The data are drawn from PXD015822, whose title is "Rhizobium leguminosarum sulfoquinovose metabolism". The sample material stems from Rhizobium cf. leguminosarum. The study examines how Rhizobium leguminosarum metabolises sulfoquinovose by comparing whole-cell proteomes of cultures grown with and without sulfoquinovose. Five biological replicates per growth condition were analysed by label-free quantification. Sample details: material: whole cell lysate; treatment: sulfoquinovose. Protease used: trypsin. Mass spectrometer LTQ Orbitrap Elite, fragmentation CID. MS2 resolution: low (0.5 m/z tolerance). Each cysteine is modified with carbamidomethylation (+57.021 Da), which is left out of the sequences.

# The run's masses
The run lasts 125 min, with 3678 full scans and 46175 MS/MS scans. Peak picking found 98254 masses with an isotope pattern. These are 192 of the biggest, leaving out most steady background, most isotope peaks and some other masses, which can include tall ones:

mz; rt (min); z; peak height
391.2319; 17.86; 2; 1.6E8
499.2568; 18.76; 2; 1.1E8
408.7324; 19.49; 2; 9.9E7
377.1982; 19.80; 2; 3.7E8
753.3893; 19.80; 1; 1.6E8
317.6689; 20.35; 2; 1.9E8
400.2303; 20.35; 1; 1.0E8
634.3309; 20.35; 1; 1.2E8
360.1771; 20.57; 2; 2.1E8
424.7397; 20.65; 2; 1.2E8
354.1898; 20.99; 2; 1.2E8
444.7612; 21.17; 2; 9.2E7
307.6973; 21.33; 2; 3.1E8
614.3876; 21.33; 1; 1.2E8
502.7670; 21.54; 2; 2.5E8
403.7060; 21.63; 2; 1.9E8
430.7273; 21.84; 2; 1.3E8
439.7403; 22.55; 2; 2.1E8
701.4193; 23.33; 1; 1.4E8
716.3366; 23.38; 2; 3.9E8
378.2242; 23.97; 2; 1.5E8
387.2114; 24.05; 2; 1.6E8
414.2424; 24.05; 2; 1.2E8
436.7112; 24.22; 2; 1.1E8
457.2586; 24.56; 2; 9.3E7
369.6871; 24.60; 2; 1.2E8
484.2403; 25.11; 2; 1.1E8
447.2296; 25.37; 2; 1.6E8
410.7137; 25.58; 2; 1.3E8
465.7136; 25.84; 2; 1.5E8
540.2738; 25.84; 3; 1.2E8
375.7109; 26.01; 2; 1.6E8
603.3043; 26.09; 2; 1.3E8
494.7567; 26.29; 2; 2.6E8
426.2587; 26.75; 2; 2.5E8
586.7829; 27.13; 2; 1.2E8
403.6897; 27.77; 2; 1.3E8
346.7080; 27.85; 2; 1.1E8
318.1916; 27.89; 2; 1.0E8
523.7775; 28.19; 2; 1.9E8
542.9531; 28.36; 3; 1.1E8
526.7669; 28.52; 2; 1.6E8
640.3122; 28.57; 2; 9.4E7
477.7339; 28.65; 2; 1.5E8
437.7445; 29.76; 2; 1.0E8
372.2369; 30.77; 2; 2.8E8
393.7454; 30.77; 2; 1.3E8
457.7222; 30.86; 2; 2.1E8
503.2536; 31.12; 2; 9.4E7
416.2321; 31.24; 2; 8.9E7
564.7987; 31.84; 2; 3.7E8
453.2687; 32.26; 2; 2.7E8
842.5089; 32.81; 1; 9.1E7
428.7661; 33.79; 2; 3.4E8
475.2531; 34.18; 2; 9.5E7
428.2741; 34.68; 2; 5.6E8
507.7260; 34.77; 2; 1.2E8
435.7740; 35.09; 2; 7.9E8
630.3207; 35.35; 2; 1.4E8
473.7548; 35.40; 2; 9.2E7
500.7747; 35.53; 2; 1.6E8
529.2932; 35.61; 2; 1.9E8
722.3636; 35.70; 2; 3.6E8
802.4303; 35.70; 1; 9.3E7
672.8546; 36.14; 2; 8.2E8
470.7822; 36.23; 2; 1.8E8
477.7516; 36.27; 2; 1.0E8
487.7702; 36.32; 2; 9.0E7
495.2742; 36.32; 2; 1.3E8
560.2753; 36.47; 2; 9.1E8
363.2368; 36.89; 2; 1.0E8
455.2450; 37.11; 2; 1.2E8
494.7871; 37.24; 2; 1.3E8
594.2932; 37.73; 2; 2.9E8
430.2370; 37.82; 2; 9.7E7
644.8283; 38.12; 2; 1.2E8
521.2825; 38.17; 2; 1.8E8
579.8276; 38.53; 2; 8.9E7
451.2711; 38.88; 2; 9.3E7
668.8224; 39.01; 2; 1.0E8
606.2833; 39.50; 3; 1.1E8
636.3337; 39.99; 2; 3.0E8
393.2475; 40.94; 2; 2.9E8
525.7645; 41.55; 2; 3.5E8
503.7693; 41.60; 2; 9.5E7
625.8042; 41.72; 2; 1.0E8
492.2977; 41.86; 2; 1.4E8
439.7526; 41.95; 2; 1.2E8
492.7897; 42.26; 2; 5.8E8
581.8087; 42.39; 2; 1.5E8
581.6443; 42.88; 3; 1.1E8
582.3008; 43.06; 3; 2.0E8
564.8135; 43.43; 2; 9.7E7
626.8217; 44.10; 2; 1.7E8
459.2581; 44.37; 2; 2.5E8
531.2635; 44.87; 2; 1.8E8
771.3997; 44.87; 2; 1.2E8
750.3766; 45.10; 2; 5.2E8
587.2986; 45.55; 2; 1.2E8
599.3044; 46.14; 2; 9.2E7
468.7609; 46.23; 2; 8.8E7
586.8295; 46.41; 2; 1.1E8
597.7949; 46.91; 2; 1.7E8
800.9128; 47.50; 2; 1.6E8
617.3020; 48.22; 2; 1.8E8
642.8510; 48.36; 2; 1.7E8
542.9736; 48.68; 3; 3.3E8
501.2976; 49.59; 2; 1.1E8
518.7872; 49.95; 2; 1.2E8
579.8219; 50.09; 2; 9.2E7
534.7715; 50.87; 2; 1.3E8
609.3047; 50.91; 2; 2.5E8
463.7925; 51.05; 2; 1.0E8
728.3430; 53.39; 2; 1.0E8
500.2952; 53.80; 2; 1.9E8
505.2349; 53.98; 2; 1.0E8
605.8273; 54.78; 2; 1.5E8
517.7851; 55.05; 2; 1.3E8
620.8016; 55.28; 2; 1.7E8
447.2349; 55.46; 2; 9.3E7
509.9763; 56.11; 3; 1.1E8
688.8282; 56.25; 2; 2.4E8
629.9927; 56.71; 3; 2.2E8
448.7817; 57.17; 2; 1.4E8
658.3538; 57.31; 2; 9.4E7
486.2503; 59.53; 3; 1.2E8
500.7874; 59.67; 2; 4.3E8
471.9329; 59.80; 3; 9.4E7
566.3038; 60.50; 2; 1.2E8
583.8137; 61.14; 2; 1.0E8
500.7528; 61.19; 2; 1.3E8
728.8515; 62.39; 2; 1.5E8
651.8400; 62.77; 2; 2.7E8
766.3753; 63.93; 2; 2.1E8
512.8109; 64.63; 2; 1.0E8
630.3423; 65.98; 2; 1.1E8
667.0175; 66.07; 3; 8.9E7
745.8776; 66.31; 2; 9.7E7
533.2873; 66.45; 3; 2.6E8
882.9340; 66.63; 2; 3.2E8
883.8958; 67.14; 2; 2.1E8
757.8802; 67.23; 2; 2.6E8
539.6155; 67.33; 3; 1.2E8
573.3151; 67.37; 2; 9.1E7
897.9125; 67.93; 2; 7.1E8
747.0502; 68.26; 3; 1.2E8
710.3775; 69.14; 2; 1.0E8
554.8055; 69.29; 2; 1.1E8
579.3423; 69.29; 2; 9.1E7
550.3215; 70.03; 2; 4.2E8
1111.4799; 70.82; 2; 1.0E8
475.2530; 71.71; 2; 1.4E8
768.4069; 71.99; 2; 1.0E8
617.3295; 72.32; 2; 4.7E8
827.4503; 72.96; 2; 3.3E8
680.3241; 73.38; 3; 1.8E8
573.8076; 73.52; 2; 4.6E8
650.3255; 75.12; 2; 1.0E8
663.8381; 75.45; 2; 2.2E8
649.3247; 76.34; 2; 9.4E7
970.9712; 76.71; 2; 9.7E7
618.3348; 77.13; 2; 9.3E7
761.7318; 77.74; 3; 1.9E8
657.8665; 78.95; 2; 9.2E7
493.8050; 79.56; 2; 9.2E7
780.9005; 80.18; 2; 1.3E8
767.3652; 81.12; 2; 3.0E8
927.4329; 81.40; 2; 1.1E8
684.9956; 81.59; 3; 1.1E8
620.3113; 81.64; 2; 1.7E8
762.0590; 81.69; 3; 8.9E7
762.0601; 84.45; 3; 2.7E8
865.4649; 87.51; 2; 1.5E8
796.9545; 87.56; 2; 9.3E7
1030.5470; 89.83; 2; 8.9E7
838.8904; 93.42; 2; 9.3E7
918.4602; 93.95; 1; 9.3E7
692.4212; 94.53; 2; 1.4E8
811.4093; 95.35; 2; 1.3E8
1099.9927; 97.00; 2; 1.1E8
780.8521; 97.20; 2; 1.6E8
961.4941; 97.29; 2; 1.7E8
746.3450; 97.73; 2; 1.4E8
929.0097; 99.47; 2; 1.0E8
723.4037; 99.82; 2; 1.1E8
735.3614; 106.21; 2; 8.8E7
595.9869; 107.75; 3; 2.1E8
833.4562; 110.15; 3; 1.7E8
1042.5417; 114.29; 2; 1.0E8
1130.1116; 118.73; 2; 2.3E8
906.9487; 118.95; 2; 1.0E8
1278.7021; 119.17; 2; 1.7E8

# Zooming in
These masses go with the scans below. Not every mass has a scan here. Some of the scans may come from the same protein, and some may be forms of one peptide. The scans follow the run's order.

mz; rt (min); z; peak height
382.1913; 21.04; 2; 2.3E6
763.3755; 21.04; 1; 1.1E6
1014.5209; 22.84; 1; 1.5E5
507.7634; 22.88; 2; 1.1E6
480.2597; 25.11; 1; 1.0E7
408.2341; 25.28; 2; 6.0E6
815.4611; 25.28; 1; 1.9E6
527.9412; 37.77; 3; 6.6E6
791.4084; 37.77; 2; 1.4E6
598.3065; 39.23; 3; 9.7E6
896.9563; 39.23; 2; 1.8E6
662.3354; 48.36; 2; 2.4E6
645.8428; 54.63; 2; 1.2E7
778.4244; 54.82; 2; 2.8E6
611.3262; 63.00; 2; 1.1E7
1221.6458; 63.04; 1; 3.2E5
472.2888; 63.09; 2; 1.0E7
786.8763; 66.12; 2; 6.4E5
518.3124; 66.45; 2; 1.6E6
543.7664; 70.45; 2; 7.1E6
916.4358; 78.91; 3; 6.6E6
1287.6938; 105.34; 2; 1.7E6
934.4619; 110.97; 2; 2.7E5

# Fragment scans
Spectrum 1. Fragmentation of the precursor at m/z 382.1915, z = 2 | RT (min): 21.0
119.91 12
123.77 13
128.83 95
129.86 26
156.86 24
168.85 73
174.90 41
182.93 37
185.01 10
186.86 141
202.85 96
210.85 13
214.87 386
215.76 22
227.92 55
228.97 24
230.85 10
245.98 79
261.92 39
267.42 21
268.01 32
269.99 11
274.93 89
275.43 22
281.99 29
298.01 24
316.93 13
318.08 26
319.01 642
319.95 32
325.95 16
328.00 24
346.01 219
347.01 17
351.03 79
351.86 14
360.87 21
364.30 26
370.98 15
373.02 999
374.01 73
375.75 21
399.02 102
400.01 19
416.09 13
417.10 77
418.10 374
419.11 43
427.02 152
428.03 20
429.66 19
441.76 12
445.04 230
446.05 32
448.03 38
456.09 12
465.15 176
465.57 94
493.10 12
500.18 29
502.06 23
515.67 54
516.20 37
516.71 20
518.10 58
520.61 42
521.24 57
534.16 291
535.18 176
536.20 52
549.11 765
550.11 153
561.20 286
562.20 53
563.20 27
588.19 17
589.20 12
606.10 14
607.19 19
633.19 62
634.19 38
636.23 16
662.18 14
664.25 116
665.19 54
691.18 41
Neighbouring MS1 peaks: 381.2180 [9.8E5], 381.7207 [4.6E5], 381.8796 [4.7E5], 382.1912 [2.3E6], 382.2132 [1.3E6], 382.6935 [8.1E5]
First choice: VDMVGSR
Certainty: 99%
From: Lytic transglycosylase (HLI17_05295, A0A7Y2R1R1, Rhizobium laguerreae)
Peaks accounted for: [(373.02, "precursor-H2O²⁺"), (549.11, "y5"), (319.01, "y3"), (214.87, "b2"), (418.10, "y4"), (445.04, "b4"), (346.01, "b3"), (550.11, "y5 13C"), (427.02, "b4-H2O"), (186.86, "a2"), (664.25, "y6"), (274.93, "y5²⁺"), (417.10, "a4"), (665.19, "y6 13C"), (419.11, "y4 13C"), (174.90, "y1"), (261.92, "y2"), (446.05, "b4 13C"), (318.08, "a3"), (328.00, "b3-H2O"), (502.06, "b5"), (428.03, "b4-H2O 13C")]

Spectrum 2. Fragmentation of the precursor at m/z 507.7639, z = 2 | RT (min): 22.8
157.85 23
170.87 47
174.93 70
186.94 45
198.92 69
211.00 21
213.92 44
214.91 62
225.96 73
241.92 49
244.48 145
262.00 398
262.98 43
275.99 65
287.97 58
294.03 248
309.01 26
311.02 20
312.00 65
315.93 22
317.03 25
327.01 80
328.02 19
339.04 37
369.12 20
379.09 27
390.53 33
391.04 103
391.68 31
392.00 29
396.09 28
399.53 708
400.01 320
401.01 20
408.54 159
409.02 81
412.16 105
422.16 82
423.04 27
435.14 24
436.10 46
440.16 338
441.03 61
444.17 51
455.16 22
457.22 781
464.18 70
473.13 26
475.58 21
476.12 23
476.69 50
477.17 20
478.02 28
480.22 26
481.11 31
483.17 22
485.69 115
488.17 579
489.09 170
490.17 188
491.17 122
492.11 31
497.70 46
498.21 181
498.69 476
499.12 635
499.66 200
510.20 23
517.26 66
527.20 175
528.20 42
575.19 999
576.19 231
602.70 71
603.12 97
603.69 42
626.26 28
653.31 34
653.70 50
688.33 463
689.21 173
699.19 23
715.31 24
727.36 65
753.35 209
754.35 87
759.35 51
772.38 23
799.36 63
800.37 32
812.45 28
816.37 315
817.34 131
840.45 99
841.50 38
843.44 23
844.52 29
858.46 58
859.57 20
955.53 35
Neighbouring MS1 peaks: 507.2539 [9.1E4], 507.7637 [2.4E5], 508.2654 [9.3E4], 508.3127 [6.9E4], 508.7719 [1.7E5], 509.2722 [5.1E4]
First choice: TPQLSPESR
Certainty: 99%
From: ABC transporter permease (ELH90_27850, A0A7M3E2I2, Rhizobium leguminosarum)
Peaks accounted for: [(575.19, "y5"), (457.22, "y8²⁺"), (499.12, "precursor-H2O²⁺"), (488.17, "y4"), (688.33, "y6"), (262.00, "y2"), (440.16, "b4"), (816.37, "y7"), (576.19, "y5 13C"), (753.35, "b7"), (527.20, "b5"), (689.21, "y6 13C"), (489.09, "y4 13C"), (244.48, "y4²⁺"), (817.34, "y7 13C"), (412.16, "a4"), (391.04, "y3"), (840.45, "b8"), (754.35, "b7 13C"), (422.16, "b4-H2O"), (327.01, "b3"), (799.36, "y7-NH3"), (441.03, "b4 13C"), (528.20, "b5 13C"), (841.50, "b8 13C"), (800.37, "y7-NH3 13C"), (423.04, "b4-H2O 13C"), (309.01, "b3-H2O"), (510.20, "b5-NH3")]

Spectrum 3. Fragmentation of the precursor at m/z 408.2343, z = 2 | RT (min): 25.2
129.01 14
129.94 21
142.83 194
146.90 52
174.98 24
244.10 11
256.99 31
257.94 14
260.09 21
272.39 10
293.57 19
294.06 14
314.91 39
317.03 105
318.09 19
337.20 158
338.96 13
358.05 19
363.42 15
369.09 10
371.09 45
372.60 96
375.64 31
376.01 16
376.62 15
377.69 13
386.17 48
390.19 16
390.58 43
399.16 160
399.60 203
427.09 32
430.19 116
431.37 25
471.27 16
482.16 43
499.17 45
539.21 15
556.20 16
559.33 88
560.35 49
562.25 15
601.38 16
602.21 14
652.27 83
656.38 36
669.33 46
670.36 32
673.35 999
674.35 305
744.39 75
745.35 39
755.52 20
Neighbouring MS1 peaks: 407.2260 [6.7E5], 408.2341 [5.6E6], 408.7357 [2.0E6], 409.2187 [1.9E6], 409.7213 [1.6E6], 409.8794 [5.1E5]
First choice: AANELGIK
Certainty: 99%
From: Pyruvate carboxylase (pyc, A0A7Y2W4M7, Rhizobium laguerreae)
Peaks accounted for: [(673.35, "y6"), (674.35, "y6 13C"), (142.83, "b2"), (399.16, "precursor-H2O²⁺"), (337.20, "y6²⁺"), (430.19, "y4"), (317.03, "y3"), (372.60, "y7²⁺"), (559.33, "y5"), (652.27, "b7-NH3"), (744.39, "y7"), (386.17, "b4"), (669.33, "b7"), (499.17, "b5"), (482.16, "b5-NH3"), (745.35, "y7 13C"), (656.38, "y6-NH3"), (256.99, "b3"), (431.37, "y4 13C"), (129.94, "y1-NH3"), (260.09, "y2")]

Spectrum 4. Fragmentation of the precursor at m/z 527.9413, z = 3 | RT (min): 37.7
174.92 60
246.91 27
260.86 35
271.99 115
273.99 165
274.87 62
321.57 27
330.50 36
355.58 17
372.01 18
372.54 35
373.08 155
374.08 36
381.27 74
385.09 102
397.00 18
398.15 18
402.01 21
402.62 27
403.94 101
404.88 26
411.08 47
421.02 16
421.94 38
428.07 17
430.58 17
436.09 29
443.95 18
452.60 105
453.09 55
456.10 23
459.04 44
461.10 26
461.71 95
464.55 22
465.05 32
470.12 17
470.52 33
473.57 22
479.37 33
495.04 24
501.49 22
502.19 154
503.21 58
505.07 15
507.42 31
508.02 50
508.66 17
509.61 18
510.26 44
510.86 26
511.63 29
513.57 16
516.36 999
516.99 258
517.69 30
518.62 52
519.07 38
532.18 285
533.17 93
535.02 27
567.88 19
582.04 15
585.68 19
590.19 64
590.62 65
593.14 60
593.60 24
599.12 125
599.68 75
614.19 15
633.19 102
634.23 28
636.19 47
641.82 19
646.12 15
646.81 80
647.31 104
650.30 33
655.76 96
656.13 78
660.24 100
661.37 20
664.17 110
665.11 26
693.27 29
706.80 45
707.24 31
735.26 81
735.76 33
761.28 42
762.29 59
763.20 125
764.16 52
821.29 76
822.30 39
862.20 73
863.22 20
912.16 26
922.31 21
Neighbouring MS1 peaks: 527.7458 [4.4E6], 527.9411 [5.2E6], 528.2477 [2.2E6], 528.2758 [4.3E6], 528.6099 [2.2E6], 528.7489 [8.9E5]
First choice: GAAHGEIGQTQFLPR
Certainty: 99%
From: Lytic transglycosylase (HLI17_05295, A0A7Y2R1R1, Rhizobium laguerreae)
Peaks accounted for: [(516.36, "b11-H2O²⁺"), (532.18, "y4"), (599.12, "b12²⁺"), (763.20, "y14²⁺"), (271.99, "y2"), (452.60, "b10-H2O²⁺"), (647.31, "b13-NH3²⁺ or b13-H2O²⁺"), (385.09, "y3"), (660.24, "y5"), (655.76, "b13²⁺"), (461.71, "b10²⁺ or y12³⁺"), (533.17, "y4 13C"), (821.29, "b9"), (174.92, "y1"), (636.19, "b7"), (411.08, "b9²⁺"), (761.28, "y6"), (822.30, "b9 13C"), (693.27, "b8"), (922.31, "b10"), (661.37, "y5 13C")]

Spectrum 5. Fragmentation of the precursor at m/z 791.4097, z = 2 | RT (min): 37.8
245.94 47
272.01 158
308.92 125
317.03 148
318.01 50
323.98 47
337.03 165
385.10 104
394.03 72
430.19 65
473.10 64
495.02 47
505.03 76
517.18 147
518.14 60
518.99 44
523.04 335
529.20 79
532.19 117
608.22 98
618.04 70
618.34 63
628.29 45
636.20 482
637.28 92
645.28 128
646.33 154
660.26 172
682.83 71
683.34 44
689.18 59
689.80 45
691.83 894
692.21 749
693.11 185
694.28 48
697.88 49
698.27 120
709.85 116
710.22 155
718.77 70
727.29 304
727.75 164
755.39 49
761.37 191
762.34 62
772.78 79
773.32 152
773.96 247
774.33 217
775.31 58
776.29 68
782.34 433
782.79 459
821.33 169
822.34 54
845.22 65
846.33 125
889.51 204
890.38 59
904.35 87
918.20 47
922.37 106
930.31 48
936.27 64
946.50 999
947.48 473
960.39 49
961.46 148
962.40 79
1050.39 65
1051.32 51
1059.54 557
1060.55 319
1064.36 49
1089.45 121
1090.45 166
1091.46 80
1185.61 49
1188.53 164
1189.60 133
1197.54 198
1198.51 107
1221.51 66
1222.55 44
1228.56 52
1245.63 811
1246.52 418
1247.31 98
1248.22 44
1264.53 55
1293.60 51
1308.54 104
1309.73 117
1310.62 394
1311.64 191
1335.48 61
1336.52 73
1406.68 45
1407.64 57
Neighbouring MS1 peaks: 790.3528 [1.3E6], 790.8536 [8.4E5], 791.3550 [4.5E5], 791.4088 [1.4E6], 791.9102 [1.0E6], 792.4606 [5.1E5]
The same neutral mass as scan 4, in a different charge state and at about the same time. Shared peaks include scan 4's b7, b9, b10, y2, y3, y4, y5 and y6.
First choice: GAAHGEIGQTQFLPR
Certainty: 99%
From: Lytic transglycosylase (HLI17_05295, A0A7Y2R1R1, Rhizobium laguerreae)
Peaks accounted for: [(946.50, "y8"), (691.83, "y12²⁺"), (1245.63, "y11"), (1059.54, "y9"), (636.20, "b7"), (947.48, "y8 13C"), (782.79, "precursor-H2O²⁺"), (1246.52, "y11 13C"), (1310.62, "b13"), (523.04, "b6"), (1060.55, "y9 13C"), (727.29, "y13²⁺"), (889.51, "y7"), (1197.54, "b12"), (761.37, "y6"), (1311.64, "b13 13C"), (660.26, "y5"), (821.33, "b9"), (337.03, "b4"), (1188.53, "y10"), (272.01, "y2"), (1189.60, "y10 13C"), (532.19, "y4"), (1198.51, "b12 13C"), (922.37, "b10"), (385.10, "y3"), (608.22, "a7"), (637.28, "b7 13C"), (904.35, "b10-H2O"), (394.03, "b5"), (1050.39, "b11"), (618.34, "b7-H2O"), (762.34, "y6 13C"), (890.38, "y7 13C"), (1407.64, "b14"), (822.34, "b9 13C"), (1228.56, "y11-NH3"), (1051.32, "b11 13C"), (1293.60, "b13-NH3")]

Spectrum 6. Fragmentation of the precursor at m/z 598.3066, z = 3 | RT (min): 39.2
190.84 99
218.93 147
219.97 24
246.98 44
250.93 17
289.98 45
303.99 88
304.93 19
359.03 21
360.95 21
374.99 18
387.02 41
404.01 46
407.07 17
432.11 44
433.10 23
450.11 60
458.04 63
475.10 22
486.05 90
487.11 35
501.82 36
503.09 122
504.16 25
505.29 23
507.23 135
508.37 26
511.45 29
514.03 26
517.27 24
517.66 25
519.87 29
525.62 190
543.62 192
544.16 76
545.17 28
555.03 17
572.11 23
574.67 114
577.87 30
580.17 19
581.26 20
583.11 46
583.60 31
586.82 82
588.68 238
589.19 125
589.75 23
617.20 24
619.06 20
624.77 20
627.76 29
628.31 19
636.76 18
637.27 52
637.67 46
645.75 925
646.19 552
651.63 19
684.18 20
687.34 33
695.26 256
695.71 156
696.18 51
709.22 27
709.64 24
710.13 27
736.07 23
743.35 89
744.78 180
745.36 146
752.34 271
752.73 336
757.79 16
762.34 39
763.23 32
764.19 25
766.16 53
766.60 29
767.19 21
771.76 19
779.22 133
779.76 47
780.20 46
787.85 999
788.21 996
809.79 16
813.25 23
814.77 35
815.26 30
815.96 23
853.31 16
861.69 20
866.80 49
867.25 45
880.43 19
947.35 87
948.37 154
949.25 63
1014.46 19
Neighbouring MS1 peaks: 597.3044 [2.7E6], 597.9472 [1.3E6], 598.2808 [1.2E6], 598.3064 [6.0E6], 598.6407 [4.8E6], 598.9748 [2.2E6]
First choice: AFANVNYNRPTIAADR
Certainty: 99%
From: Lytic transglycosylase (HLI17_05295, A0A7Y2R1R1, Rhizobium laguerreae)
Peaks accounted for: [(787.85, "y14²⁺"), (645.75, "y11²⁺"), (646.19, "y6"), (752.34, "y13²⁺ or b14²⁺"), (695.26, "y12²⁺"), (588.68, "y10²⁺"), (525.62, "b9²⁺ or y14³⁺"), (218.93, "b2"), (507.23, "y9²⁺"), (779.22, "y14-NH3²⁺ or y14-H2O²⁺"), (503.09, "b5"), (574.67, "y15³⁺ or b10²⁺"), (190.84, "a2"), (486.05, "b5-NH3"), (743.35, "y7"), (404.01, "b4"), (432.11, "y4"), (487.11, "b5-NH3 13C"), (504.16, "b5 13C"), (617.20, "b6"), (360.95, "y3")]

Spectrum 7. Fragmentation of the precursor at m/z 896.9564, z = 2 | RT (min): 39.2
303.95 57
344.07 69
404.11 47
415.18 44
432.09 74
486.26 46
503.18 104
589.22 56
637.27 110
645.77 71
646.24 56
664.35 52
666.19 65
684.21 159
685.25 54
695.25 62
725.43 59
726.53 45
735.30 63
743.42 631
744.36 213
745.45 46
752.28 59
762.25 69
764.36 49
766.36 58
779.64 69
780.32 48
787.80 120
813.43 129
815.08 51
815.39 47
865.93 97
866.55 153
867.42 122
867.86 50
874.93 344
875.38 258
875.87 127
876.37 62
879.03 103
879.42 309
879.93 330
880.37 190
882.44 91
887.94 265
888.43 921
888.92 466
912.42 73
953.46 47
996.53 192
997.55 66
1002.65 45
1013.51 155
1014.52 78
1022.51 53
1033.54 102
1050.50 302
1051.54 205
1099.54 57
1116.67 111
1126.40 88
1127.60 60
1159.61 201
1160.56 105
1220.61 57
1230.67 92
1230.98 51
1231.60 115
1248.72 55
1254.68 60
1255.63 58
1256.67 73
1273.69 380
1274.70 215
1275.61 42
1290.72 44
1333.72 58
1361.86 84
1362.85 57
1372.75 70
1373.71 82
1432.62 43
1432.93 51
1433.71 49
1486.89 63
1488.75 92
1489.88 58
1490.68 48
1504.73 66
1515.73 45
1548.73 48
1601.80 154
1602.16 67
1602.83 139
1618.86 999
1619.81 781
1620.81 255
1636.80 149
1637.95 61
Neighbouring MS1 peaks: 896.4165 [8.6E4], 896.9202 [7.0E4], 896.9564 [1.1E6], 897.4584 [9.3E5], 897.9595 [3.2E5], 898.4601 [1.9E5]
The same neutral mass as scan 6, in a different charge state and at about the same time. Shared peaks include that scan's b4, b5, y4, y6, y7 and y14²⁺.
First choice: AFANVNYNRPTIAADR
Certainty: 99%
From: Lytic transglycosylase (HLI17_05295, A0A7Y2R1R1, Rhizobium laguerreae)
Peaks accounted for: [(1618.86, "b15"), (888.43, "precursor-H2O²⁺"), (1619.81, "b15 13C"), (743.42, "y7"), (888.92, "precursor-NH3²⁺"), (1273.69, "y11-NH3"), (1050.50, "b9"), (1274.70, "y11-NH3 13C"), (744.36, "y7 13C"), (1051.54, "b9 13C"), (1159.61, "y10-NH3"), (996.53, "y9-NH3"), (1013.51, "y9"), (1601.80, "b15-NH3"), (787.80, "y14²⁺"), (1231.60, "b11-NH3"), (1160.56, "y10-NH3 13C"), (503.18, "b5"), (1033.54, "b9-NH3"), (1230.67, "b11-H2O"), (882.44, "y8-NH3"), (1361.86, "b12"), (1014.52, "y9 13C"), (432.09, "y4"), (1372.75, "y12-NH3"), (344.07, "y3-NH3"), (762.25, "b7-H2O"), (997.55, "y9-NH3 13C"), (725.43, "y7-H2O"), (1333.72, "a12"), (1220.61, "a11"), (1362.85, "b12 13C"), (646.24, "y6"), (1248.72, "b11"), (1022.51, "a9"), (1432.93, "b13"), (780.32, "b7"), (404.11, "b4"), (486.26, "b5-NH3"), (1290.72, "y11"), (415.18, "y4-NH3")]

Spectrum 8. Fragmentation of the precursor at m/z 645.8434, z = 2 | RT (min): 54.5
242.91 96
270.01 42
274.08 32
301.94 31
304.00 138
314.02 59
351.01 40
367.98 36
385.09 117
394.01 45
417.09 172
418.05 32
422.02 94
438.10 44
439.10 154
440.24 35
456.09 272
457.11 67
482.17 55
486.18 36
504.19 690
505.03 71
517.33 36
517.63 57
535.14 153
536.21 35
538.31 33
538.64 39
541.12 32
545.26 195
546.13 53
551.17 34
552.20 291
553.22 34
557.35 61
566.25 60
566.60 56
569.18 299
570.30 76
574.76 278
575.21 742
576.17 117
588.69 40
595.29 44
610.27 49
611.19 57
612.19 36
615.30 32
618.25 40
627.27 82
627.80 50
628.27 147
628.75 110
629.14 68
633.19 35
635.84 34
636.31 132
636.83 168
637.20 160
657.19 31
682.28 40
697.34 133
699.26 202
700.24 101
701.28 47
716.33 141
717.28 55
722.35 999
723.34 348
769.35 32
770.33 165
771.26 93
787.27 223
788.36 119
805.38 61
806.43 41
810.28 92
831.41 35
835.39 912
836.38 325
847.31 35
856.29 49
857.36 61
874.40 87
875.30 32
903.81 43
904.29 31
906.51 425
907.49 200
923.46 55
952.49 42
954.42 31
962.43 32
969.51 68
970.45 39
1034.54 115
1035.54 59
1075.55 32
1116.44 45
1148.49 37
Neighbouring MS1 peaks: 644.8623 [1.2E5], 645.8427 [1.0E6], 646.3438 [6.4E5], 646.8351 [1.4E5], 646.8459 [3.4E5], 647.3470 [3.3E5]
First choice: AANQALFASIER
Certainty: 99%
From: Lytic transglycosylase (HLI17_05295, A0A7Y2R1R1, Rhizobium laguerreae)
Peaks accounted for: [(722.35, "y6"), (835.39, "y7"), (575.21, "y5"), (504.19, "y4"), (906.51, "y8"), (723.34, "y6 13C"), (836.38, "y7 13C"), (569.18, "b6"), (552.20, "b6-NH3"), (574.76, "y10²⁺"), (456.09, "b5"), (787.27, "b8"), (699.26, "b7-NH3"), (907.49, "y8 13C"), (417.09, "y3"), (636.83, "precursor-H2O²⁺"), (770.33, "b8-NH3"), (439.10, "b5-NH3"), (716.33, "b7"), (304.00, "y2"), (788.36, "b8 13C"), (576.17, "y5 13C"), (385.09, "b4"), (1034.54, "y9"), (700.24, "b7-NH3 13C"), (771.26, "b8-NH3 13C"), (874.40, "b9"), (570.30, "b6 13C"), (505.03, "y4 13C"), (969.51, "b10-H2O"), (457.11, "b5 13C"), (857.36, "b9-NH3"), (1035.54, "y9 13C"), (717.28, "b7 13C"), (856.29, "b9-H2O"), (1116.44, "b11"), (438.10, "b5-H2O"), (1148.49, "y10"), (367.98, "b4-NH3"), (486.18, "y4-H2O"), (440.24, "b5-NH3 13C"), (551.17, "b6-H2O"), (553.22, "b6-NH3 13C"), (875.30, "b9 13C"), (418.05, "y3 13C"), (769.35, "b8-H2O")]

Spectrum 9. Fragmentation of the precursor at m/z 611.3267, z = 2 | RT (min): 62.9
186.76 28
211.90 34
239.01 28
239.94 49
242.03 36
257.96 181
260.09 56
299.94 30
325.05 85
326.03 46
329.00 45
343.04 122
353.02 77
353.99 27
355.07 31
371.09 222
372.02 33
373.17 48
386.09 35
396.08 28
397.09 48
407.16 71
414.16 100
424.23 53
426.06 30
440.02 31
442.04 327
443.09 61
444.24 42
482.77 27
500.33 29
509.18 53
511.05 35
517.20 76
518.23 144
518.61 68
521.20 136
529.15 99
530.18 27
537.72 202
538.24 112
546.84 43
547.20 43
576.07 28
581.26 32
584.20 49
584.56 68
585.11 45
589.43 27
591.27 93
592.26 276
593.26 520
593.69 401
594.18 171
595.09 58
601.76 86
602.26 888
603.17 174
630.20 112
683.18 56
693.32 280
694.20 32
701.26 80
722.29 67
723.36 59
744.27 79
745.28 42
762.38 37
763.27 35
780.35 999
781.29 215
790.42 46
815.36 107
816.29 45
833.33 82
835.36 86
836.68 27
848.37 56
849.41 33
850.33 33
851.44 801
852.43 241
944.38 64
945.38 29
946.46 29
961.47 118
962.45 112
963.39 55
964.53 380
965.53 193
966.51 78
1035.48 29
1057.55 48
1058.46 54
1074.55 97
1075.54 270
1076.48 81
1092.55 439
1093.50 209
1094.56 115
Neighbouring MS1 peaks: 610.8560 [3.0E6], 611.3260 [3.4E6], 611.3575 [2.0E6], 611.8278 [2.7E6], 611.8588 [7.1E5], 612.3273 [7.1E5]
First choice: ADALASTANFLK
Certainty: 99%
From: Lytic transglycosylase (HLI17_05295, A0A7Y2R1R1, Rhizobium laguerreae)
Peaks accounted for: [(780.35, "y7"), (602.26, "precursor-H2O²⁺"), (851.44, "y8"), (964.53, "y9"), (442.04, "b5"), (693.32, "y6"), (592.26, "y5"), (1075.54, "b11"), (852.43, "y8 13C"), (371.09, "b4"), (781.29, "y7 13C"), (965.53, "y9 13C"), (257.96, "b3"), (518.23, "y10²⁺"), (521.20, "y4"), (343.04, "a4"), (630.20, "b7"), (815.36, "b9"), (414.16, "a5"), (529.15, "b6"), (833.33, "y8-H2O"), (1076.48, "b11 13C"), (701.26, "b8"), (353.02, "b4-H2O"), (407.16, "y3"), (944.38, "b10-H2O"), (443.09, "b5 13C"), (683.18, "b8-H2O"), (260.09, "y2"), (1058.46, "b11-NH3"), (424.23, "b5-H2O"), (239.94, "b3-H2O"), (1057.55, "b11-H2O"), (816.29, "b9 13C"), (762.38, "y7-H2O"), (372.02, "b4 13C"), (694.20, "y6 13C"), (1035.48, "y10"), (530.18, "b6 13C"), (353.99, "b4-H2O 13C")]

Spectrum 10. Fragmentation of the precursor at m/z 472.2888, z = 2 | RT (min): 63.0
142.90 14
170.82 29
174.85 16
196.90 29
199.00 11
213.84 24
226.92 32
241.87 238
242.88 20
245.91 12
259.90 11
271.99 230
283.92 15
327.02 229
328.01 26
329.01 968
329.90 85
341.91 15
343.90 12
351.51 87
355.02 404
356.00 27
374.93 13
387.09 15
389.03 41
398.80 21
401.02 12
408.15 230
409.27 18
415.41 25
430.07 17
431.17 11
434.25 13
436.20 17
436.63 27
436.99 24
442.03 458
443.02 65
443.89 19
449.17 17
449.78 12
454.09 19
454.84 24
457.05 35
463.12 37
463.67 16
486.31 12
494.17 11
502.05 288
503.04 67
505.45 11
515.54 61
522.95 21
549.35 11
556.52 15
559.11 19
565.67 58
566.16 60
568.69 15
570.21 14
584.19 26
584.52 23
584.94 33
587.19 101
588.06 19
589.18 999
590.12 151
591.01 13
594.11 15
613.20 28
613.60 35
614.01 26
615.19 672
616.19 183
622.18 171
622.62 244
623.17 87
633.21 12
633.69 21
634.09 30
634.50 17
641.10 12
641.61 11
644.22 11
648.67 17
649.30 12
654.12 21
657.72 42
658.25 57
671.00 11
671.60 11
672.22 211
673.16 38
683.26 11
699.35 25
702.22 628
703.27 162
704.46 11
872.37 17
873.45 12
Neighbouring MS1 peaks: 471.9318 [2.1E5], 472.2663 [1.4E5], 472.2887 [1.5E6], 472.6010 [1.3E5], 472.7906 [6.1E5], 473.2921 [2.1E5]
First choice: AGIIFIGPR
Certainty: 99%
From: Pyruvate carboxylase (pyc, A0A7Y2W4M7, Rhizobium laguerreae)
Peaks accounted for: [(589.18, "y5"), (329.01, "y3"), (615.19, "b6"), (702.22, "y6"), (442.03, "y4"), (355.02, "b4"), (502.05, "b5"), (241.87, "b3"), (271.99, "y2"), (408.15, "y7²⁺"), (327.02, "a4"), (672.22, "b7"), (616.19, "b6 13C"), (703.27, "y6 13C"), (590.12, "y5 13C"), (587.19, "a6"), (351.51, "y6²⁺"), (503.04, "b5 13C"), (443.02, "y4 13C"), (673.16, "b7 13C"), (463.12, "precursor-H2O²⁺"), (436.63, "y8²⁺"), (356.00, "b4 13C"), (654.12, "b7-H2O")]

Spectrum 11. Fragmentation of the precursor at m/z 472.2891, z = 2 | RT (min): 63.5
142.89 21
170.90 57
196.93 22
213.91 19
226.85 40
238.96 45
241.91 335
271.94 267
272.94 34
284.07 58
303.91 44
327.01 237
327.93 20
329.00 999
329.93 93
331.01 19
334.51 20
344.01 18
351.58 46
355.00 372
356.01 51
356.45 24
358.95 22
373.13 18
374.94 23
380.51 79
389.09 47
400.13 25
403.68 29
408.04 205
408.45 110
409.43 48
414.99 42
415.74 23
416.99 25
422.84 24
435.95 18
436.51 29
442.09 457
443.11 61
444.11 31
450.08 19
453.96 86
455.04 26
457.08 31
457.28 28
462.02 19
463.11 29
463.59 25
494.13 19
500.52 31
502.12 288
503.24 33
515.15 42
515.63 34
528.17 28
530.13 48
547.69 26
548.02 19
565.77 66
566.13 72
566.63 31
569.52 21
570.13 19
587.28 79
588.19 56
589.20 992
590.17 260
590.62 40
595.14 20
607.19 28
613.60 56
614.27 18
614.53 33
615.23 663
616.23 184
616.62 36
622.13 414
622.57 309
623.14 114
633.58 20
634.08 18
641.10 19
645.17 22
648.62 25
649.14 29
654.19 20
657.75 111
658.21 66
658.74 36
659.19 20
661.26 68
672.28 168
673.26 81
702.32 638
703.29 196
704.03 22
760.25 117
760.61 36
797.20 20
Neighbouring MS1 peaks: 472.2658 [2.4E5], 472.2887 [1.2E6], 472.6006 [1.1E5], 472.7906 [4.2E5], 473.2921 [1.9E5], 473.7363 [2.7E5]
The same precursor as scan 10. Recurring here: scan 10's b6, b7, y2, y3, y4, y5, y6 and y7²⁺.
First choice: AGIIFIGPR
Certainty: 99%
From: Pyruvate carboxylase (pyc, A0A7Y2W4M7, Rhizobium laguerreae)
Peaks accounted for: [(329.00, "y3"), (589.20, "y5"), (615.23, "b6"), (702.32, "y6"), (442.09, "y4"), (355.00, "b4"), (241.91, "b3"), (502.12, "b5"), (271.94, "y2"), (590.17, "y5 13C"), (408.04, "y7²⁺"), (703.29, "y6 13C"), (616.23, "b6 13C"), (672.28, "b7"), (673.26, "b7 13C"), (443.11, "y4 13C"), (356.01, "b4 13C"), (503.24, "b5 13C"), (654.19, "b7-H2O")]

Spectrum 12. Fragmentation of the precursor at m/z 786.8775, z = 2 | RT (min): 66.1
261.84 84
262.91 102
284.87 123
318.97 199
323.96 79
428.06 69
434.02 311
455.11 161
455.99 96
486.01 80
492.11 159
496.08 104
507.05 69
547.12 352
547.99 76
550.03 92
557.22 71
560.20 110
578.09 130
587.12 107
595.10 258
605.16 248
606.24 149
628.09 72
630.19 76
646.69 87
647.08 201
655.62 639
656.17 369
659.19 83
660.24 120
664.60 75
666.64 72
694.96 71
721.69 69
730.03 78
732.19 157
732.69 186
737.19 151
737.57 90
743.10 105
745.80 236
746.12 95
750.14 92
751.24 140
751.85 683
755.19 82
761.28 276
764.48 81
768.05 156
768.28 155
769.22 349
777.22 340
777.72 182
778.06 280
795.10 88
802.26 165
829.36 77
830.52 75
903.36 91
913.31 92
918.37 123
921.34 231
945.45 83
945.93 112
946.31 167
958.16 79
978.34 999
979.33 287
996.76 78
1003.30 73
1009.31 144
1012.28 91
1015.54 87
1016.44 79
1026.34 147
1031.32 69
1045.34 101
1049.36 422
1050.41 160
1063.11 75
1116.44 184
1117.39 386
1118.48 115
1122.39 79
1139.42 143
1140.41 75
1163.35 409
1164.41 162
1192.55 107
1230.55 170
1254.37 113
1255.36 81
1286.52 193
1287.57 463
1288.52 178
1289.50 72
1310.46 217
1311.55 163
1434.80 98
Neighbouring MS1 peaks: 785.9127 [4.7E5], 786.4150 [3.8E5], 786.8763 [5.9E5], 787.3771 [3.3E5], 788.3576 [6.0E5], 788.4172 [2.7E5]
First choice: VYFNAGCTILDSGR
Certainty: 99%
From: Nodulation protein L (A4A59_14040, A0A154IN27, Rhizobium leguminosarum)
Peaks accounted for: [(978.34, "y9"), (655.62, "y12²⁺"), (1049.36, "y10"), (1163.35, "y11"), (547.12, "y5"), (434.02, "y4"), (979.33, "y9 13C"), (761.28, "y7"), (595.10, "b5"), (921.34, "y8"), (1310.46, "y12"), (318.97, "y3"), (777.72, "precursor-H2O²⁺"), (1311.55, "y12 13C"), (1164.41, "y11 13C"), (1050.41, "y10 13C"), (737.19, "y13²⁺"), (1026.34, "b9"), (1009.31, "b9-NH3"), (1139.42, "b10"), (578.09, "b5-NH3"), (660.24, "y6"), (1254.37, "b11"), (496.08, "a4"), (262.91, "b2"), (913.31, "b8"), (795.10, "b7-NH3"), (1255.36, "b11 13C"), (1122.39, "b10-NH3"), (547.99, "y5 13C"), (1140.41, "b10 13C"), (507.05, "b4-NH3"), (1031.32, "y10-H2O")]

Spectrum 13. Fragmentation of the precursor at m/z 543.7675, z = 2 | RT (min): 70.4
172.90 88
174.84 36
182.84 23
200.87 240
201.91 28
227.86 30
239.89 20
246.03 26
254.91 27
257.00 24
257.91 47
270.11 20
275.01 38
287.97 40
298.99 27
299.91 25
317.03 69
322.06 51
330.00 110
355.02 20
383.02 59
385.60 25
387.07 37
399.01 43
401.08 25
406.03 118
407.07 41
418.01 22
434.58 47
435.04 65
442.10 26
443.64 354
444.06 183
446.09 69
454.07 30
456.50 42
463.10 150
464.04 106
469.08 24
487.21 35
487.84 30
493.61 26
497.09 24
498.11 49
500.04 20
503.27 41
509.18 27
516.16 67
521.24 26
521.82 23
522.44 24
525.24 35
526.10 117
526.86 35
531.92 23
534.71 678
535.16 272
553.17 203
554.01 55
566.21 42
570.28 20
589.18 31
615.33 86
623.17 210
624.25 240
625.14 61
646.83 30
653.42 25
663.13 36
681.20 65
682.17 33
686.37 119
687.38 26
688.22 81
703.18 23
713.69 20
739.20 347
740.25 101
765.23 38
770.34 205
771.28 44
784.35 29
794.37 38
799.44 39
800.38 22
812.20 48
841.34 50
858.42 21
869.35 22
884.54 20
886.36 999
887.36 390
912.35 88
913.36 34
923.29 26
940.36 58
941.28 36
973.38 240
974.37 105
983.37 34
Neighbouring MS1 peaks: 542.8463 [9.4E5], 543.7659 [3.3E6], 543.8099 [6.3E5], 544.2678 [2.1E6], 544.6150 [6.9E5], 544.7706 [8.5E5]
First choice: LSFDAFMQK
Certainty: 99%
From: Lytic transglycosylase (HLI17_05295, A0A7Y2R1R1, Rhizobium laguerreae)
Peaks accounted for: [(886.36, "y7"), (534.71, "precursor-H2O²⁺"), (887.36, "y7 13C"), (443.64, "y7²⁺"), (739.20, "y6"), (973.38, "y8"), (624.25, "y5"), (553.17, "y4"), (463.10, "b4"), (406.03, "y3"), (330.00, "b3-H2O"), (974.37, "y8 13C"), (740.25, "y6 13C"), (912.35, "a8"), (172.90, "a2"), (516.16, "b5-H2O"), (681.20, "b6"), (625.14, "y5 13C"), (940.36, "b8"), (554.01, "y4 13C"), (812.20, "b7"), (407.07, "y3 13C"), (275.01, "y2"), (941.28, "b8 13C"), (682.17, "b6 13C"), (923.29, "b8-NH3")]

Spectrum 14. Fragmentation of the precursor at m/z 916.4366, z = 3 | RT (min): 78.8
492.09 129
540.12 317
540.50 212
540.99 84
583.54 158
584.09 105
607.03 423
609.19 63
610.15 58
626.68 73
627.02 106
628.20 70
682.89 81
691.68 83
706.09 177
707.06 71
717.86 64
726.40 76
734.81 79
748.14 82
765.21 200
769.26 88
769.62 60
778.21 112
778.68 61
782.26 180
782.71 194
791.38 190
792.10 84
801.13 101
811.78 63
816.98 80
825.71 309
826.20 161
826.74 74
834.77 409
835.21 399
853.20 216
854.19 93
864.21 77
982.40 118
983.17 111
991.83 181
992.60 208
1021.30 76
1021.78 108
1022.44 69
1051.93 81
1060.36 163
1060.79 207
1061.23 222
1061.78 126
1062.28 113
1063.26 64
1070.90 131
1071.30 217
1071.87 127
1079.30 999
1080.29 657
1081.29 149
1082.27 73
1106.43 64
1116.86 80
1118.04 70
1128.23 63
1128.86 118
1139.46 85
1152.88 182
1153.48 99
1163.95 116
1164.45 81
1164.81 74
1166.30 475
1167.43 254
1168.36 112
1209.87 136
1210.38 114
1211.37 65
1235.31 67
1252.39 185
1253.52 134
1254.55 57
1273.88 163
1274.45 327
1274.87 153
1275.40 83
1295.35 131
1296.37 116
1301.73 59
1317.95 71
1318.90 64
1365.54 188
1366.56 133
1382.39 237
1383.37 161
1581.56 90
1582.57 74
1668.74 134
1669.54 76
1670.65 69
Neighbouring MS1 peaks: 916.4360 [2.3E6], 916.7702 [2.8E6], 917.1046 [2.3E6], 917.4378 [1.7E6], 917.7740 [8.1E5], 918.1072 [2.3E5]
First choice: LSGADAIHPGYGLLSESPEFVDACNK
Certainty: 99%
From: Pyruvate carboxylase (pyc, A0A7Y2W4M7, Rhizobium laguerreae)
Peaks accounted for: [(1079.30, "y9"), (1080.29, "y9 13C"), (1166.30, "y10"), (607.03, "y5"), (834.77, "b17²⁺"), (1274.45, "y24²⁺"), (540.12, "y9²⁺"), (825.71, "b17-H2O²⁺"), (1167.43, "y10 13C"), (1382.39, "y12"), (853.20, "y7"), (1060.79, "y19²⁺"), (765.21, "b8"), (791.38, "b16²⁺"), (1365.54, "b14"), (1252.39, "b13"), (1152.88, "y21²⁺"), (991.83, "y18²⁺"), (782.26, "b16-H2O²⁺"), (706.09, "y6"), (1383.37, "y12 13C"), (1209.87, "y22²⁺"), (1253.52, "b13 13C"), (1668.74, "b17"), (1366.56, "b14 13C"), (1070.90, "b21²⁺"), (1295.35, "y11"), (492.09, "y4"), (1128.86, "b22²⁺"), (982.40, "y8"), (1163.95, "b23²⁺"), (1296.37, "y11 13C"), (854.19, "y7 13C"), (1581.56, "b16"), (1139.46, "b12"), (691.68, "y12²⁺"), (748.14, "y13²⁺"), (1116.86, "y20²⁺"), (1021.30, "b20²⁺"), (1582.57, "b16 13C"), (626.68, "b13²⁺"), (707.06, "y6 13C"), (1317.95, "y25²⁺"), (628.20, "b7"), (717.86, "b15-H2O²⁺")]

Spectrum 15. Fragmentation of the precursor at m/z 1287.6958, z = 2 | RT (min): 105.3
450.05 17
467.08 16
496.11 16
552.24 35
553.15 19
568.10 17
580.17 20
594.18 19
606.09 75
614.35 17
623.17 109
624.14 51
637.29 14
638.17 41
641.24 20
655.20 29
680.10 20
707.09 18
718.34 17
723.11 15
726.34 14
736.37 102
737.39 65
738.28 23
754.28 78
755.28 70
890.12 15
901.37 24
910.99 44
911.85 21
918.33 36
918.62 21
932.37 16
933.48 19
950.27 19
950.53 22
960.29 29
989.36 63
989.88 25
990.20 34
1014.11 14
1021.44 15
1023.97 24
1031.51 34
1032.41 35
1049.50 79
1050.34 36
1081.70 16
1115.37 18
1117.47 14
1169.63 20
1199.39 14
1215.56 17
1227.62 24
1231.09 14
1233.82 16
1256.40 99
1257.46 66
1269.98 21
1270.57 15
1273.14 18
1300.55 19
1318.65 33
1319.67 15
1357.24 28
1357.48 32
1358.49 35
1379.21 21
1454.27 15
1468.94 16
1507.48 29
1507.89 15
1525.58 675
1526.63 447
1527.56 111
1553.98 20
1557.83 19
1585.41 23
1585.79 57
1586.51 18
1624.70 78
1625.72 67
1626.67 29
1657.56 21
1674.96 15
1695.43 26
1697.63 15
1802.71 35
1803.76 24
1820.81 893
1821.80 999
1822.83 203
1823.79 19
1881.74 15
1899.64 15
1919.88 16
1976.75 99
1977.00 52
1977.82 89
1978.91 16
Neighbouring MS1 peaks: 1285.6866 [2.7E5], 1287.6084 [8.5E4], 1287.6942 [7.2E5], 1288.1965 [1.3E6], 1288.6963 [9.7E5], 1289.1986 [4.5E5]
First choice: NLAISVGVPVVPATGPLPEDMAEVAK
Certainty: 90%
From: Pyruvate carboxylase (pyc, A0A7Y2W4M7, Rhizobium laguerreae)
Peaks accounted for: [(1821.80, "y18 13C"), (1820.81, "y18"), (1525.58, "y15"), (1526.63, "y15 13C"), (736.37, "b8-H2O"), (1256.40, "y12"), (1976.75, "y20"), (1049.50, "b11"), (754.28, "b8"), (1624.70, "y16"), (1625.72, "y16 13C"), (1257.46, "y12 13C"), (989.36, "y9"), (1585.79, "b17"), (910.99, "y18²⁺"), (638.17, "b7-NH3"), (1050.34, "b11 13C"), (1032.41, "b11-NH3"), (1802.71, "y18-H2O"), (1031.51, "b11-H2O"), (1318.65, "b14"), (1357.48, "y13"), (960.29, "y19²⁺"), (655.20, "b7"), (950.53, "b10"), (1319.67, "b14 13C")]

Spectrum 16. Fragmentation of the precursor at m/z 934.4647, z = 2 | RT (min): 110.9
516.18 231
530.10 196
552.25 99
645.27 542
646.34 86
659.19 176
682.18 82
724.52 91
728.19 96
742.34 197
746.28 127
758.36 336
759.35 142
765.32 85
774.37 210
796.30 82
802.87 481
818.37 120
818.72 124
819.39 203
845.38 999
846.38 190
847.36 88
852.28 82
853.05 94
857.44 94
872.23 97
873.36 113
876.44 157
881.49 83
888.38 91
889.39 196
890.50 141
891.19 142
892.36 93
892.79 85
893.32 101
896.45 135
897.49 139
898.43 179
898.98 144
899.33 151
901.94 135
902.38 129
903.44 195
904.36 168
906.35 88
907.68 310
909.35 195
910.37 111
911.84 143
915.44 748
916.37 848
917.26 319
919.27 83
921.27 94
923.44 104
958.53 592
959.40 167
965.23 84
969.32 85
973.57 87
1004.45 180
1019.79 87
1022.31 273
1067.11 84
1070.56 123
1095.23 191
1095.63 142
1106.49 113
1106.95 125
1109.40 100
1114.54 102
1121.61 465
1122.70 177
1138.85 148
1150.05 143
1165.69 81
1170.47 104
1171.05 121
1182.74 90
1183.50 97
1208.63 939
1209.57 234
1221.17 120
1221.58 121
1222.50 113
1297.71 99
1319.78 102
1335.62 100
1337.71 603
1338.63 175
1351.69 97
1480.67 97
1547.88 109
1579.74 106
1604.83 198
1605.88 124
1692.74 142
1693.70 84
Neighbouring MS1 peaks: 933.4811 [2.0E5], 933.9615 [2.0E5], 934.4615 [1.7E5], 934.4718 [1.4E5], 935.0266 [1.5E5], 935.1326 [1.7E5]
First choice: DM[Oxidation]GPIESYLSIEEVIR picked at isotope +1
Certainty: 99%
From: Pyruvate carboxylase (pyc, A0A7Y2W4M7, Rhizobium laguerreae)
Peaks accounted for: [(845.38, "y7"), (1208.63, "y10"), (1337.71, "y11"), (958.53, "y8"), (645.27, "y5"), (802.87, "y14²⁺"), (1121.61, "y9"), (758.36, "y6"), (1022.31, "b9"), (1209.57, "y10 13C"), (516.18, "y4"), (774.37, "y13²⁺"), (1604.83, "y14"), (530.10, "b5"), (909.35, "b8"), (846.38, "y7 13C"), (1004.45, "b9-H2O"), (1122.70, "y9 13C"), (659.19, "b6"), (1338.63, "y11 13C"), (959.40, "y8 13C"), (876.44, "y15²⁺"), (1692.74, "b15"), (759.35, "y6 13C"), (746.28, "b7"), (1605.88, "y14 13C"), (910.37, "b8 13C"), (1547.88, "y13"), (1579.74, "b14"), (1109.40, "b10"), (1480.67, "b13"), (728.19, "b7-H2O"), (646.34, "y5 13C"), (1693.70, "b15 13C")]

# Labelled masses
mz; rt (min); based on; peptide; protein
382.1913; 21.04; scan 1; VDMVGSR; Lytic transglycosylase (A0A7Y2R1R1)
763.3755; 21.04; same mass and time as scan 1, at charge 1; VDMVGSR; Lytic transglycosylase (A0A7Y2R1R1)
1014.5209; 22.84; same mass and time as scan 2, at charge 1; TPQLSPESR; ABC transporter permease (A0A7M3E2I2)
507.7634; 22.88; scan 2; TPQLSPESR; ABC transporter permease (A0A7M3E2I2)
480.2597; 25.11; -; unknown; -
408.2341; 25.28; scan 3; AANELGIK; pyc
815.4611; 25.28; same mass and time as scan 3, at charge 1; AANELGIK; pyc
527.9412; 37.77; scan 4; GAAHGEIGQTQFLPR; Lytic transglycosylase (A0A7Y2R1R1)
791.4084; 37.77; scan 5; GAAHGEIGQTQFLPR; Lytic transglycosylase (A0A7Y2R1R1)
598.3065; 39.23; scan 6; AFANVNYNRPTIAADR; Lytic transglycosylase (A0A7Y2R1R1)
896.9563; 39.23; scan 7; AFANVNYNRPTIAADR; Lytic transglycosylase (A0A7Y2R1R1)
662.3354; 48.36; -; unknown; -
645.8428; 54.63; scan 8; AANQALFASIER; Lytic transglycosylase (A0A7Y2R1R1)
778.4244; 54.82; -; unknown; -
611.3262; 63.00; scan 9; ADALASTANFLK; Lytic transglycosylase (A0A7Y2R1R1)
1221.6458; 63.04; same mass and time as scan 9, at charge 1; ADALASTANFLK; Lytic transglycosylase (A0A7Y2R1R1)
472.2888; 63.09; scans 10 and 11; AGIIFIGPR; pyc
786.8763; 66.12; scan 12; VYFNAGCTILDSGR; Nodulation protein L (A0A154IN27)
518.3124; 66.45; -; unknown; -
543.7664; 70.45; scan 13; LSFDAFMQK; Lytic transglycosylase (A0A7Y2R1R1)
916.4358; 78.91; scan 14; LSGADAIHPGYGLLSESPEFVDACNK; pyc
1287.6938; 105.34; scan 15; NLAISVGVPVVPATGPLPEDMAEVAK; pyc
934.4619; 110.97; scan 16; DM[Oxidation]GPIESYLSIEEVIR picked at isotope +1; pyc

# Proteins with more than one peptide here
- Scans 1, 4, 5, 6, 7, 8, 9 and 13: 6 peptides of Lytic transglycosylase (HLI17_05295, A0A7Y2R1R1, Rhizobium laguerreae). These scans cover residues 60-75, 82-90, 105-116, 183-197 and 212-230 of its 273 residues.
- Scans 3, 10, 11, 14, 15 and 16: 5 peptides of Pyruvate carboxylase (pyc, A0A7Y2W4M7, Rhizobium laguerreae). These scans cover residues 21-28, 61-76, 80-114 and 129-154 of its 1154 residues.